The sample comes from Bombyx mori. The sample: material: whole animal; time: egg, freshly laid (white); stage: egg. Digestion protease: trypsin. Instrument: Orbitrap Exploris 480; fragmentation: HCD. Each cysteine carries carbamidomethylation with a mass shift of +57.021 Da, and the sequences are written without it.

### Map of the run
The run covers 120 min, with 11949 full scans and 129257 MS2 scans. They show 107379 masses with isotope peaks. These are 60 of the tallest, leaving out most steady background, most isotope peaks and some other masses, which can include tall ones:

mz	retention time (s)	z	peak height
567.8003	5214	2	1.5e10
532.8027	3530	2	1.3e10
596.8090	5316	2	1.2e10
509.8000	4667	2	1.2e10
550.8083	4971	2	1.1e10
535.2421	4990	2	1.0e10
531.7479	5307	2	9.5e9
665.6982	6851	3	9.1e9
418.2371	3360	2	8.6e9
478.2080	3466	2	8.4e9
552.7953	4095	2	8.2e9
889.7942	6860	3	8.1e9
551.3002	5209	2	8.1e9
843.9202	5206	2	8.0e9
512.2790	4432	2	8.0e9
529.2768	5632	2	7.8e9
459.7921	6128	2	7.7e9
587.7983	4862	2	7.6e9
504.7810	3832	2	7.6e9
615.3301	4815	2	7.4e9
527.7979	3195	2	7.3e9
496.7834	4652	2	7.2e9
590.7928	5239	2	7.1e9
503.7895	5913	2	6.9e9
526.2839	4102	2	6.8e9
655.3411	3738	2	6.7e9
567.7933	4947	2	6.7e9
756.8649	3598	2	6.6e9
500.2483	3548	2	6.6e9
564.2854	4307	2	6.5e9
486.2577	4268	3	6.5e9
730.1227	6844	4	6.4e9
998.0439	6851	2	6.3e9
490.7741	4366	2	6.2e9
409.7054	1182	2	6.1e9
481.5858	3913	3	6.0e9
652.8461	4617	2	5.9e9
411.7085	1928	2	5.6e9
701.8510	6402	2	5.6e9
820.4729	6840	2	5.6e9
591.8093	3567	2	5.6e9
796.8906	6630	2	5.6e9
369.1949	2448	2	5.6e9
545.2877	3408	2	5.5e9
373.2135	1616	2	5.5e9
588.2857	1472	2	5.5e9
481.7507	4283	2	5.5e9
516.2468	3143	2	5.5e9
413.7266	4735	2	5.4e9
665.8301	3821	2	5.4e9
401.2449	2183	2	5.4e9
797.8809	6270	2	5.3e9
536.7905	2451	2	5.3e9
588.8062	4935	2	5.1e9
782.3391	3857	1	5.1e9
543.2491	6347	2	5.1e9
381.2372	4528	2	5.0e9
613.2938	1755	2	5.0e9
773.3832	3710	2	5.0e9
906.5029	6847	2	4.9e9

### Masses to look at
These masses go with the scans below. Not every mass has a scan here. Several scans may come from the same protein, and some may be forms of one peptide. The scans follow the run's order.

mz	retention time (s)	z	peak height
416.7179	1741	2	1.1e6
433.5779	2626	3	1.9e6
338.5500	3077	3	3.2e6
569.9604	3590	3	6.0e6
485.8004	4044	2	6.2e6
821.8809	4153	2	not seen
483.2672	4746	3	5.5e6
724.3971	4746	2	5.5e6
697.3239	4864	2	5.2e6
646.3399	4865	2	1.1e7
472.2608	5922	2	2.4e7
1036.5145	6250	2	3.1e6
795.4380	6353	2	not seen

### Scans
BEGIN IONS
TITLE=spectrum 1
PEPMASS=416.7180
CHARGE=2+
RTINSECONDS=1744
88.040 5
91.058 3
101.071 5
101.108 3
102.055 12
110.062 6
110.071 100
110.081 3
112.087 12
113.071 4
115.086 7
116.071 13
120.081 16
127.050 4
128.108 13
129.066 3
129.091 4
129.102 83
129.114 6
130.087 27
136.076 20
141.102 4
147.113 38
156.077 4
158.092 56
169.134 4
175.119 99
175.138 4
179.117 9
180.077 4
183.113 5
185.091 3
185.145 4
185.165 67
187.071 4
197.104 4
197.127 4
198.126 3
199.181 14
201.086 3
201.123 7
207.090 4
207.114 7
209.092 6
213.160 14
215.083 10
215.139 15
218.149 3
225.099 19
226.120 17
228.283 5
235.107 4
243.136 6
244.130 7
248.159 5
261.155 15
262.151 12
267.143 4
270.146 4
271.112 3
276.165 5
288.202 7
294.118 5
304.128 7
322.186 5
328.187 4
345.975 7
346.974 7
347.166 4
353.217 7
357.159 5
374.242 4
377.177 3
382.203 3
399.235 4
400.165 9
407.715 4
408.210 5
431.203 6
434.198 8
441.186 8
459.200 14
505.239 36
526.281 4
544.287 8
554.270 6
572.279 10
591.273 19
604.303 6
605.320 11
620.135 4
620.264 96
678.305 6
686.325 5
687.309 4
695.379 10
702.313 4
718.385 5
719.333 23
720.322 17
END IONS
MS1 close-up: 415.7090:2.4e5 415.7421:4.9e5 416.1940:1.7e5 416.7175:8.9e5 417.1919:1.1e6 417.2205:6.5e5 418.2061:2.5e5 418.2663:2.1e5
Ions assigned: {"y1": 147.113, "y2": 261.155, "y3": 374.242, "y6": 695.379, "b2": 225.099, "b4": 459.200, "b5": 572.279, "b6": 686.325, "y1-H2O": 129.102, "y1-NH3": 130.087, "y2-NH3": 244.130, "b2-H2O": 207.090, "b3-H2O": 294.118, "b4-H2O": 441.186, "b5-H2O": 554.270, "a2": 197.104, "a4": 431.203, "a5": 544.287, "parent-H2O++": 407.715, "parent-NH3++": 408.210, "K immonium": 101.108, "H immonium": 110.071, "F immonium": 120.081}
Best match: HSSFLNK
Confidence: very strong
Other candidates: none close

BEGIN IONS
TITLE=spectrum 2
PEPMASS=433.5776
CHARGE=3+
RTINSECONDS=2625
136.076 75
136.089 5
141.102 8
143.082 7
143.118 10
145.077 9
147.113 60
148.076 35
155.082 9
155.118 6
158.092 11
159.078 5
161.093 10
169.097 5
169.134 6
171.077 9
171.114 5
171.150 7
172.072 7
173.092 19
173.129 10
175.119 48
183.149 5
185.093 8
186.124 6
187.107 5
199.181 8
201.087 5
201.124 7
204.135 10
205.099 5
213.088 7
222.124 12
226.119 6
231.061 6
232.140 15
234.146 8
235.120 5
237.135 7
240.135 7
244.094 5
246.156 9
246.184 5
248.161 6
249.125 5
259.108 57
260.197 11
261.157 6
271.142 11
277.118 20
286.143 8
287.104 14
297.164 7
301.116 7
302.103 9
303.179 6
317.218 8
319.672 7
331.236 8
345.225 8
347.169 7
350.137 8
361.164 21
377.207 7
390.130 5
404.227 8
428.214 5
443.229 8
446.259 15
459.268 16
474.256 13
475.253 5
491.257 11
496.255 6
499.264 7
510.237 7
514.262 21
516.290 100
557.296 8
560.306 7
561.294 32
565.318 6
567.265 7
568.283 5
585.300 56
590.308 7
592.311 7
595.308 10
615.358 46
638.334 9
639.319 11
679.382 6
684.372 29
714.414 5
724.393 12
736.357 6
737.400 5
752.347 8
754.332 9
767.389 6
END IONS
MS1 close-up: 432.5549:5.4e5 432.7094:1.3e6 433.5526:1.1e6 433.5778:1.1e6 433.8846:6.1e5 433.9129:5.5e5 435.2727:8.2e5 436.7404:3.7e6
Ions assigned: {"y1": 175.119, "y2": 246.156, "y3": 345.225, "y4": 459.268, "y5": 516.290, "y6": 615.358, "b4": 443.229, "b5": 514.262, "b6": 585.300, "b7": 684.372, "y1-NH3": 158.092, "y5-NH3": 499.264, "b2-NH3": 240.135, "b5-H2O": 496.255, "b5-NH3++": 249.125, "VGN internal": 271.142}
Best match: KQDAAAVVGNVAR
Confidence: very strong
Other candidates: none close

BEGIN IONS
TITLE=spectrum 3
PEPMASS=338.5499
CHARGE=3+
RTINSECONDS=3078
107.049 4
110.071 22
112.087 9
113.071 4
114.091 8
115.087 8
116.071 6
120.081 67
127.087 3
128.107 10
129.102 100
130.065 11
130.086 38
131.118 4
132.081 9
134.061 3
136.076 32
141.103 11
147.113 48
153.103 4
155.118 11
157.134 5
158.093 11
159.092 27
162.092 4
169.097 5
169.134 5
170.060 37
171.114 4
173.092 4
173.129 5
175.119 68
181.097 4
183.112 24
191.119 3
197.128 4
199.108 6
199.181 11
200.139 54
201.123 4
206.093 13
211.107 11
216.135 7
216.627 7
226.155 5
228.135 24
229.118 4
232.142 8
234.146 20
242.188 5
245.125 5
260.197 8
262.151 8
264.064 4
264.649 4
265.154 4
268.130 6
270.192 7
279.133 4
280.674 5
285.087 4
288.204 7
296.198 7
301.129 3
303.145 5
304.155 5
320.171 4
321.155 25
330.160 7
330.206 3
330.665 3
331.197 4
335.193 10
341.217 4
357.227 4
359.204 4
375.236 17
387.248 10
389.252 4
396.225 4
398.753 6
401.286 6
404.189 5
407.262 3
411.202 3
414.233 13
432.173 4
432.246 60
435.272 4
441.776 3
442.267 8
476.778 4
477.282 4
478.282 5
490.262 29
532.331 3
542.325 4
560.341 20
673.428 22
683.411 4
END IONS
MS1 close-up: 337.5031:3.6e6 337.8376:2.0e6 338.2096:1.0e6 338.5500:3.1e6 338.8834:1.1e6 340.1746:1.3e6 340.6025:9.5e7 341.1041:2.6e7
Ions assigned: {"y1": 147.113, "y2": 234.146, "y3": 335.193, "y4": 432.246, "y4++": 216.627, "y5": 560.341, "y5++": 280.674, "y6": 673.428, "b2": 228.135, "b3": 341.217, "y1-H2O": 129.102, "y1-NH3": 130.086, "y2-H2O": 216.135, "y4-H2O": 414.233, "y8-H2O++": 441.776, "y8-NH3++": 442.267, "b2-NH3": 211.107, "a2": 200.139}
Best match: LNILKPTSK
Confidence: very strong
Other candidates: none close

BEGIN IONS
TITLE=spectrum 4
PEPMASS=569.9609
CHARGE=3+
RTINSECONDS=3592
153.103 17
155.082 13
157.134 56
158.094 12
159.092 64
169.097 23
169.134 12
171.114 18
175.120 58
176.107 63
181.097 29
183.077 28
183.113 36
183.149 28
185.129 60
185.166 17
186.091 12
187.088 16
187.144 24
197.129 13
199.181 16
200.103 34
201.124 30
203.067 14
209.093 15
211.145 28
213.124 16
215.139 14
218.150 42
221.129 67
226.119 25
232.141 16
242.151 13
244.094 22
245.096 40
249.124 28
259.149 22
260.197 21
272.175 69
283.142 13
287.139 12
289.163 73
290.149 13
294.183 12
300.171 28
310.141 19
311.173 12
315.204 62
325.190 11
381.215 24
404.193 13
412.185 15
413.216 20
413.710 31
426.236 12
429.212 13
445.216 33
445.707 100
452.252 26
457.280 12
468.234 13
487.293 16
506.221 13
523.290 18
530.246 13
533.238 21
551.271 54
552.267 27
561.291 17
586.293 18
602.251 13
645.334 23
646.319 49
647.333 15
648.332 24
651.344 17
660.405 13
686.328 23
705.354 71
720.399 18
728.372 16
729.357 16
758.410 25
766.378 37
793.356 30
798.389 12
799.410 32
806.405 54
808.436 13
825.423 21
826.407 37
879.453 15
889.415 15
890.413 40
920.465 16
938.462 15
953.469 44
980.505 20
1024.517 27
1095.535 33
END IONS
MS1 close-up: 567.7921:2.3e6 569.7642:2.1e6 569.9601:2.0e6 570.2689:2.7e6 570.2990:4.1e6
Ions assigned: {"y2": 218.150, "y3": 381.215, "y4": 452.252, "y5": 523.290, "y6": 651.344, "y7": 766.378, "y8": 879.453, "y9": 980.505, "y10": 1095.535, "b2": 300.171, "b6": 728.372, "y2-NH3": 201.124, "a2": 272.175, "W immonium": 159.092}
Best match: IWANKDTIDQAAYAK
Confidence: very strong
Other candidates: none close

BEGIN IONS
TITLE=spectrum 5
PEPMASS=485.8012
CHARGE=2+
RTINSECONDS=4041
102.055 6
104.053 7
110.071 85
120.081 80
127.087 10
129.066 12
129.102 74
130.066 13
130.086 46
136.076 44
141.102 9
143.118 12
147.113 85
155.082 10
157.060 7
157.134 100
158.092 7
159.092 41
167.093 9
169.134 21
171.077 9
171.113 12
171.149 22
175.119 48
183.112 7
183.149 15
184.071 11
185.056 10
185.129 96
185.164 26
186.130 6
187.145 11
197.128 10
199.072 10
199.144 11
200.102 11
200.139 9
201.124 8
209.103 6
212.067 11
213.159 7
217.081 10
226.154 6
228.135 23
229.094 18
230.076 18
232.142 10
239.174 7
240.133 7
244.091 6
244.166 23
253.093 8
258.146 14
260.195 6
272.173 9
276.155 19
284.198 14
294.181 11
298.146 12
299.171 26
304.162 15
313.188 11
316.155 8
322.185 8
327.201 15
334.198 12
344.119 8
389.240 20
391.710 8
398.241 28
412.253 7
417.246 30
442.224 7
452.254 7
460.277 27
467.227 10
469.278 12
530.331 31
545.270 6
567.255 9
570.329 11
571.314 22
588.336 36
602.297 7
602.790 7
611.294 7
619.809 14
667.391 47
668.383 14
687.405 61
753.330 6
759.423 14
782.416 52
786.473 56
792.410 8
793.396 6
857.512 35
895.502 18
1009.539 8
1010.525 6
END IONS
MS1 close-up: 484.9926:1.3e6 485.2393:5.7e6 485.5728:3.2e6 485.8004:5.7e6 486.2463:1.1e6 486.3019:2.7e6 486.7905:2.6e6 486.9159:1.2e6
Ions assigned: {"y1": 147.113, "y2": 276.155, "y3": 389.240, "y4": 460.277, "y5": 588.336, "y6": 687.405, "y7": 786.473, "y8": 857.512, "b2": 185.129, "b3": 284.198, "y1-H2O": 129.102, "y1-NH3": 130.086, "y2-H2O": 258.146, "y5-H2O": 570.329, "y5-NH3": 571.314, "a2": 157.134, "VQA internal": 299.171, "QAI internal": 313.188, "VVQ internal": 327.201, "AVVQ internal": 398.241, "VQAI internal": 412.253, "E immonium": 102.055}
Best match: LAVVQAIEK
Confidence: very strong
Other candidates: none close

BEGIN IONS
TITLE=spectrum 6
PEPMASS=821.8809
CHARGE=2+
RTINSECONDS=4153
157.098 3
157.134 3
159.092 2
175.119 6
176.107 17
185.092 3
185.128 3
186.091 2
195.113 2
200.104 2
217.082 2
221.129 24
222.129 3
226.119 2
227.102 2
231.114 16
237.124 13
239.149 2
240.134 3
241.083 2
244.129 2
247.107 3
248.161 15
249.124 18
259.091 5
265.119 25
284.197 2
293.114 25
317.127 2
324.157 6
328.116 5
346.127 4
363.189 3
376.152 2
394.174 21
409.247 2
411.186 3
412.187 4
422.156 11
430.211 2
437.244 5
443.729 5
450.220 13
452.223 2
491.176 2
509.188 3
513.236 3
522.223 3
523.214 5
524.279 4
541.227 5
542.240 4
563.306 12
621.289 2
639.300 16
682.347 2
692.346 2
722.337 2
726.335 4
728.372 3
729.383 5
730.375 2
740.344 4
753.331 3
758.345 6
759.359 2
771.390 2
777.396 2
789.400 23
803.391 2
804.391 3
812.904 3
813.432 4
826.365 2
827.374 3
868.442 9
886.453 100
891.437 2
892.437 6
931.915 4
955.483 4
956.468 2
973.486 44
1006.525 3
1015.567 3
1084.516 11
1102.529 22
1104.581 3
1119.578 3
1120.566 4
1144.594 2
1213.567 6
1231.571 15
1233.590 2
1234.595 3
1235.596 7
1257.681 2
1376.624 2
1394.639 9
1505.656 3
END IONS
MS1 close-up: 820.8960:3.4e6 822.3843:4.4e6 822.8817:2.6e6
Ions assigned: {"y2": 248.161, "y3": 363.189, "y4": 450.220, "y5": 563.306, "y6": 692.346, "y7": 789.400, "y8": 886.453, "y8++": 443.729, "y9": 973.486, "y10": 1102.529, "y11": 1231.571, "y12": 1394.639, "b2": 249.124, "b3": 412.187, "b4": 541.227, "y7-H2O": 771.390, "y8-H2O": 868.442, "y9-H2O": 955.483, "y9-NH3": 956.468, "y10-H2O": 1084.516, "y11-H2O": 1213.567, "y12-H2O": 1376.624, "b2-H2O": 231.114, "b3-H2O": 394.174, "b4-H2O": 523.214, "a2": 221.129, "a4": 513.236, "SP-CO internal": 157.098, "SP internal": 185.092, "PP internal": 195.113, "ES internal": 217.082, "PE internal": 227.102, "TY-CO internal": 237.124, "EE-H2O internal": 241.083, "TY-H2O internal": 247.107, "EE internal": 259.091, "TY internal": 265.119, "YE internal": 293.114, "PPE internal": 324.157, "EES-H2O internal": 328.116, "EES internal": 346.127, "ESPP internal": 411.186, "YEE internal": 422.156, "YEES internal": 509.188, "PPELSD internal": 639.300}
Best match: FTYEESPPELSDTK
Confidence: very strong
Other candidates: none close

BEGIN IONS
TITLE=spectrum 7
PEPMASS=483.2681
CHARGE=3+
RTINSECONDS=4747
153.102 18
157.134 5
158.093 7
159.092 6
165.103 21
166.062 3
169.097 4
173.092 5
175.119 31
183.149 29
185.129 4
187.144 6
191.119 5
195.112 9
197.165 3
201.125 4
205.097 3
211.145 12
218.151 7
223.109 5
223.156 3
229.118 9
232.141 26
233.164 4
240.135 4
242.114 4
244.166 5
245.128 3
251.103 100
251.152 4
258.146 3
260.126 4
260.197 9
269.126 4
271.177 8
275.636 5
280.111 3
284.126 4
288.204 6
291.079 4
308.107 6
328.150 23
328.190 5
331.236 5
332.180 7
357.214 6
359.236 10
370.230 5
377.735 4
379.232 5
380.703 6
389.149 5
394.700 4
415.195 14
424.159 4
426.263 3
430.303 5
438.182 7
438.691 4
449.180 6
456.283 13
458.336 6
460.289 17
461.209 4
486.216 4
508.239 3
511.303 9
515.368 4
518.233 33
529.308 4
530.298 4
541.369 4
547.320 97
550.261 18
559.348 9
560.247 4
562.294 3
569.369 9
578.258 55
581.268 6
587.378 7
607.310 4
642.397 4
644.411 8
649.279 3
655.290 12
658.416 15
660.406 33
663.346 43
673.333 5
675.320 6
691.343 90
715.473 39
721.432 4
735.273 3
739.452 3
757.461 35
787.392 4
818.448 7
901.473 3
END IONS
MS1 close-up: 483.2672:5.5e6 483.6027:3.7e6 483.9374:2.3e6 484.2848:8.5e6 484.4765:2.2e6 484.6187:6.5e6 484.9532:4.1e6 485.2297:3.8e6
Ions assigned: {"y1": 175.119, "y2": 288.204, "y3": 359.236, "y4": 460.289, "y5": 547.320, "y6": 660.406, "y7": 757.461, "y7++": 379.232, "b3": 415.195, "b4": 578.258, "b5": 691.343, "b6++": 394.700, "b7": 901.473, "y1-NH3": 158.093, "y2-NH3": 271.177, "y5-H2O": 529.308, "y5-NH3": 530.298, "y6-H2O": 642.397, "y7-H2O": 739.452, "y7-H2O++": 370.230, "b2-NH3": 269.126, "b4-H2O": 560.247, "b5-H2O": 673.333, "a4": 550.261, "a5": 663.346, "STA-H2O internal": 242.114, "STA internal": 260.126}
Best match: EREYLPLSTALR
Confidence: very strong
Other candidates: none close
Probable second peptide in the scan: FCVEVLAK, 2+, precursor 483.26. Ions: y2 218.151, b2 308.107, y3 331.236, y4 430.303, y5 559.348, y6 658.416, y7 818.448

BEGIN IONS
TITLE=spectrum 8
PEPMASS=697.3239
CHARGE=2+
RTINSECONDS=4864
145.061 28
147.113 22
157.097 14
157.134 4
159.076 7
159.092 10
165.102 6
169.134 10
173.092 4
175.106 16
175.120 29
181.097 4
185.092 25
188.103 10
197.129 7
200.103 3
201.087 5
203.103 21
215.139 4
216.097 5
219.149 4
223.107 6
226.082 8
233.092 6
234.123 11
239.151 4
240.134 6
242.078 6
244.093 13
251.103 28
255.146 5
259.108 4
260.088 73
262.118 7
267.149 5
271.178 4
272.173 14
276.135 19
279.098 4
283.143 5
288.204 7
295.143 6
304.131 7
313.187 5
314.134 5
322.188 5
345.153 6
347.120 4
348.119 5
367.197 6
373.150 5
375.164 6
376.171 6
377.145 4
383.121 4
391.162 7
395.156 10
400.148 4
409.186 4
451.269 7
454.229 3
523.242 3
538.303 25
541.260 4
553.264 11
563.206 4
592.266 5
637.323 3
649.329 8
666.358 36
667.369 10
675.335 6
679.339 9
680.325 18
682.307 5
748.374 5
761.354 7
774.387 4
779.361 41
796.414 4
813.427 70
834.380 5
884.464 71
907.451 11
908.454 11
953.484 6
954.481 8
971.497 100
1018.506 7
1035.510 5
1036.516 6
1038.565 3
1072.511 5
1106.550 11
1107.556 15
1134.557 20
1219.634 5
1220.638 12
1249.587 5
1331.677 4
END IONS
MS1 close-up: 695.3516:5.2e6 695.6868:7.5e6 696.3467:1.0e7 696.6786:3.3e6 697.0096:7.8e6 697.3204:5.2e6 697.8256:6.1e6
Ions assigned: {"y1": 175.120, "y2": 288.204, "y3": 451.269, "y4": 538.303, "y5": 666.358, "y6": 813.427, "y7": 884.464, "y8": 971.497, "y9": 1134.557, "y10": 1249.587, "b2": 145.061, "b3": 260.088, "y2-NH3": 271.178, "y5-NH3": 649.329, "y8-H2O": 953.484, "b3-H2O": 242.078, "b6-H2O": 563.206, "SA internal": 159.076, "QS-CO internal": 188.103, "QS internal": 216.097, "YS-CO internal": 223.107, "YS-H2O internal": 233.092, "YS internal": 251.103, "FQ internal": 276.135, "DY internal": 279.098}
Best match: SGDYSAFQSYIR
Confidence: very strong
Other candidates: none close
Probable second peptide in the scan: TTENFFQLAQKPEGEGYK, 3+, precursor 696.34. Ions: y1 147.113, b2 203.103, y3 367.197, y5 553.264, y6 682.307, y7 779.361, y8 907.451, y9 1035.510, y10 1106.550, y11 1219.634

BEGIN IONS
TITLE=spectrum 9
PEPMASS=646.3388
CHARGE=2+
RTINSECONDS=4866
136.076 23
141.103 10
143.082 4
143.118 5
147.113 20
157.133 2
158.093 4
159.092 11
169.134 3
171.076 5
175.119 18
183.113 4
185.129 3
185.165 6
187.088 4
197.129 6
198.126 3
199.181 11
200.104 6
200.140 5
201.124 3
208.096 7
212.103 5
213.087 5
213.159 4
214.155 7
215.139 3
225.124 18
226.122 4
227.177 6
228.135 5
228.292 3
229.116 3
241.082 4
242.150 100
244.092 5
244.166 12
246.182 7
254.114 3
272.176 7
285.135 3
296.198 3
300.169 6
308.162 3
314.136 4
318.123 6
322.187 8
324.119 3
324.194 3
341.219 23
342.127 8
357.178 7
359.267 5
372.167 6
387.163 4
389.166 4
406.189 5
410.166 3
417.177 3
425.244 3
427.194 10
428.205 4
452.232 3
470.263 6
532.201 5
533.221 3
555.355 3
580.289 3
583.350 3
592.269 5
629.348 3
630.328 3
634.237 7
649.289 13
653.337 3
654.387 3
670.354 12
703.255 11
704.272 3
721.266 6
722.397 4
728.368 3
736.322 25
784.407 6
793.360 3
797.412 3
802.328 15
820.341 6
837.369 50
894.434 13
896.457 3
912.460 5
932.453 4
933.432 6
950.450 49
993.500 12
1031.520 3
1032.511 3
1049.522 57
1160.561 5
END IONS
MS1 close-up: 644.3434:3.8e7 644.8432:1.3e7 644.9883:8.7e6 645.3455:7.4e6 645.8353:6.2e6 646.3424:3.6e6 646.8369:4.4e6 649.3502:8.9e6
Ions assigned: {"y1": 175.119, "y3": 406.189, "y4": 592.269, "y5": 649.289, "y6": 736.322, "y7": 837.369, "y8": 950.450, "y9": 1049.522, "b2": 242.150, "b3": 341.219, "b5": 555.355, "y1-NH3": 158.093, "y2-NH3": 318.123, "y7-NH3": 820.341, "y8-NH3": 933.432, "y9-H2O": 1031.520, "y10-NH3": 1160.561, "y10-H2O++": 580.289, "b2-NH3": 225.124, "b3-NH3": 324.194, "a2": 214.155, "VL-CO internal": 185.165, "LT-H2O internal": 197.129, "QV-CO internal": 200.140, "VL internal": 213.159, "LT internal": 215.139, "QV internal": 228.135, "W immonium": 159.092}
Best match: LQVLTSGWACR isolated at M+1
Confidence: very strong
Other candidates: none close

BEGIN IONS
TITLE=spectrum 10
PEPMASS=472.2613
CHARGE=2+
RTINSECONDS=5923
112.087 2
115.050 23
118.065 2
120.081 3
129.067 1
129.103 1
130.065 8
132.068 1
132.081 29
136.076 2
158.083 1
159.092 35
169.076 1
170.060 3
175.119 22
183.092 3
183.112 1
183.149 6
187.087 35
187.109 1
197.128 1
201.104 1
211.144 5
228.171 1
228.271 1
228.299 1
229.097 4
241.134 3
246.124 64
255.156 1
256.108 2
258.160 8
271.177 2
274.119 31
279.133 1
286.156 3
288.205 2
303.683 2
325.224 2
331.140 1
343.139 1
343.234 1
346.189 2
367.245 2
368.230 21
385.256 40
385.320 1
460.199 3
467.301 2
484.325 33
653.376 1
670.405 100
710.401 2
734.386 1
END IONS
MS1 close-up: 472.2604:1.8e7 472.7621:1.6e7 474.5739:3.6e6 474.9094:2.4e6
Ions assigned: {"y1": 175.119, "y2": 288.205, "y3": 385.256, "y4": 484.325, "y5": 670.405, "b2": 274.119, "b3": 460.199, "y2-NH3": 271.177, "y3-H2O": 367.245, "y3-NH3": 368.230, "y4-NH3": 467.301, "y5-NH3": 653.376, "b2-H2O": 256.108, "a2": 246.124, "PL-CO internal": 183.149, "VP internal": 197.128, "PL internal": 211.144, "WV-CO internal": 258.160, "WV internal": 286.156, "R-NH3 immonium": 112.087, "W immonium": 159.092}
Best match: SWWVPLR
Confidence: very strong
Other candidates: none close

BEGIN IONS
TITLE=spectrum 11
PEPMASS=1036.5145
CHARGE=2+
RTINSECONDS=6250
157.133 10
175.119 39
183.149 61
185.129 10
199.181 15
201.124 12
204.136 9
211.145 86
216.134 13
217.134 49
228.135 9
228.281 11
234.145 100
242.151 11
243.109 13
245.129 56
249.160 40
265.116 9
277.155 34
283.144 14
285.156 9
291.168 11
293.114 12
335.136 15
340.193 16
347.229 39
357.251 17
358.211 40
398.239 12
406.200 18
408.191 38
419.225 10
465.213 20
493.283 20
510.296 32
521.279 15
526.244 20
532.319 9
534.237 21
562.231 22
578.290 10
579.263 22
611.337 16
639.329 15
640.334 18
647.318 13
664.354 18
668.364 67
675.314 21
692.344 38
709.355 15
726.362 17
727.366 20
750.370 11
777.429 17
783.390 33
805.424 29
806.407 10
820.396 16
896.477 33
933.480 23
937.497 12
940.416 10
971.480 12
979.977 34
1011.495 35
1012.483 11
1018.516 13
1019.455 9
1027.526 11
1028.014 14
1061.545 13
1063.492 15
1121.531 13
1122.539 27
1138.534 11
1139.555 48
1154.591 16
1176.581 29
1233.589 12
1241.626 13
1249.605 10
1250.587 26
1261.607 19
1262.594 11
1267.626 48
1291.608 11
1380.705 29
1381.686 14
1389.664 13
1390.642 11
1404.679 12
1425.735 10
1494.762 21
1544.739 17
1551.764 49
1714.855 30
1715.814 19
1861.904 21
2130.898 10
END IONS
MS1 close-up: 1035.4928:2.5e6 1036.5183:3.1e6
Ions assigned: {"y2": 234.145, "y3": 347.229, "y4": 510.296, "y5": 611.337, "y6": 668.364, "y7": 783.390, "y8": 896.477, "y9": 1011.495, "y10": 1139.555, "y11": 1267.626, "y12": 1380.705, "y13": 1494.762, "y14": 1551.764, "y15": 1714.855, "y16": 1861.904, "y17++": 979.977, "b2": 211.145, "b3": 358.211, "b4": 521.279, "b5": 578.290, "b6": 692.344, "b7": 805.424, "b8": 933.480, "b9": 1061.545, "b10": 1176.581, "b12": 1404.679, "y2-H2O": 216.134, "y10-H2O": 1121.531, "y10-NH3": 1122.539, "y11-H2O": 1249.605, "y11-NH3": 1250.587, "y17-NH3++": 971.480, "b6-NH3": 675.314, "b14-H2O": 1544.739, "a2": 183.149, "a4": 493.283, "a7": 777.429, "parent-H2O++": 1027.526, "parent-NH3++": 1028.014, "IS internal": 201.124, "PF-CO internal": 217.134, "NL internal": 228.135, "LQ internal": 242.151, "PF internal": 245.129, "YI-CO internal": 249.160, "YI internal": 277.155, "GNL internal": 285.156, "YGN internal": 335.136, "PFY internal": 408.191, "PFYG internal": 465.213}
Best match: IPFYGNLQQDLDGTYISK
Confidence: strong
Other candidates: none close

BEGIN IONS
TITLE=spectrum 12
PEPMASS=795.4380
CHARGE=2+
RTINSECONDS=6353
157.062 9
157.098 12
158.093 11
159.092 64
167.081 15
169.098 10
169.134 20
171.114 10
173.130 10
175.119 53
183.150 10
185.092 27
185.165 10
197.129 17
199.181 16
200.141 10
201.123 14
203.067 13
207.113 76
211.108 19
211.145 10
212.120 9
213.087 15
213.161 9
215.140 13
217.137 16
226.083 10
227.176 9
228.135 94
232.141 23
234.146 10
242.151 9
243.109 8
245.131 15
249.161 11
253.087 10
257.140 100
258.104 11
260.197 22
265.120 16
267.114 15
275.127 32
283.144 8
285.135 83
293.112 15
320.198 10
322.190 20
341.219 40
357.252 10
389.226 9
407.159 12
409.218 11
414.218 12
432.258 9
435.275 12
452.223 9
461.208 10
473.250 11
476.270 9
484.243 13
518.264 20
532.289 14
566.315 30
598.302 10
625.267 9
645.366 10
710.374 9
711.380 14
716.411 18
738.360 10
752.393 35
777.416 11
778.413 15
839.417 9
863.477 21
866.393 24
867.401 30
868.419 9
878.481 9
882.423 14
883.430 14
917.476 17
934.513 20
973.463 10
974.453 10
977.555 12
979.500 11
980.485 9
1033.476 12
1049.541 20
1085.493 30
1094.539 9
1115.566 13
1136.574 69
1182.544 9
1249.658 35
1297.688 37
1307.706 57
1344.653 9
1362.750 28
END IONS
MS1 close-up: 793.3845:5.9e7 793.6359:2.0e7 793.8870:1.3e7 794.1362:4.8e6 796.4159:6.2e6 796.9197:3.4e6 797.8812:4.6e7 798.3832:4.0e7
Ions assigned: {"y1": 175.119, "y5": 532.289, "y6": 645.366, "y7": 716.411, "y8": 863.477, "y9": 934.513, "y10": 1049.541, "y11": 1136.574, "y12": 1249.658, "y13": 1362.750, "b2": 228.135, "b3": 341.219, "y1-NH3": 158.093, "b2-NH3": 211.108, "b7-NH3": 710.374, "a2": 200.141}
Best match: VQLISDAFALAATNR
Confidence: very strong
Other candidates: none close

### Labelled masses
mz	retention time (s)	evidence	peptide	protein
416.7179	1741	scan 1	HSSFLNK	Aminopeptidase (I3VR83)
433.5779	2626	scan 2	KQDAAAVVGNVAR	Aminopeptidase (I3VR83)
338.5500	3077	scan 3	LNILKPTSK	Aminopeptidase (I3VR83)
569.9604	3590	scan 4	IWANKDTIDQAAYAK	Aminopeptidase (I3VR83)
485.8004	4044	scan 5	LAVVQAIEK	Aminopeptidase (I3VR83)
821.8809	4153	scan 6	FTYEESPPELSDTK	Aminopeptidase (I3VR83)
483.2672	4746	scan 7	EREYLPLSTALR	Aminopeptidase (I3VR83)
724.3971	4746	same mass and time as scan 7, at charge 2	EREYLPLSTALR	Aminopeptidase (I3VR83)
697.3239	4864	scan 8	SGDYSAFQSYIR	Aminopeptidase (I3VR83)
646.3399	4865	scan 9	LQVLTSGWACR isolated at M+1	Aminopeptidase (I3VR83)
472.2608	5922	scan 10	SWWVPLR	Aminopeptidase (I3VR83)
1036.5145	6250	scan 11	IPFYGNLQQDLDGTYISK	Aminopeptidase (I3VR83)
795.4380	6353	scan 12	VQLISDAFALAATNR	Aminopeptidase (I3VR83)

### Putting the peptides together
- Scans 1, 2, 3, 4, 5, 6, 7, 8, 9, 10, 11 and 12: 12 peptides of Aminopeptidase (101745887, I3VR83). These scans cover residues 55-63, 118-135, 243-256, 259-273, 328-334, 535-541, 618-632, 648-659, 671-682, 711-721, 819-831 and 897-905 of its 936 residues.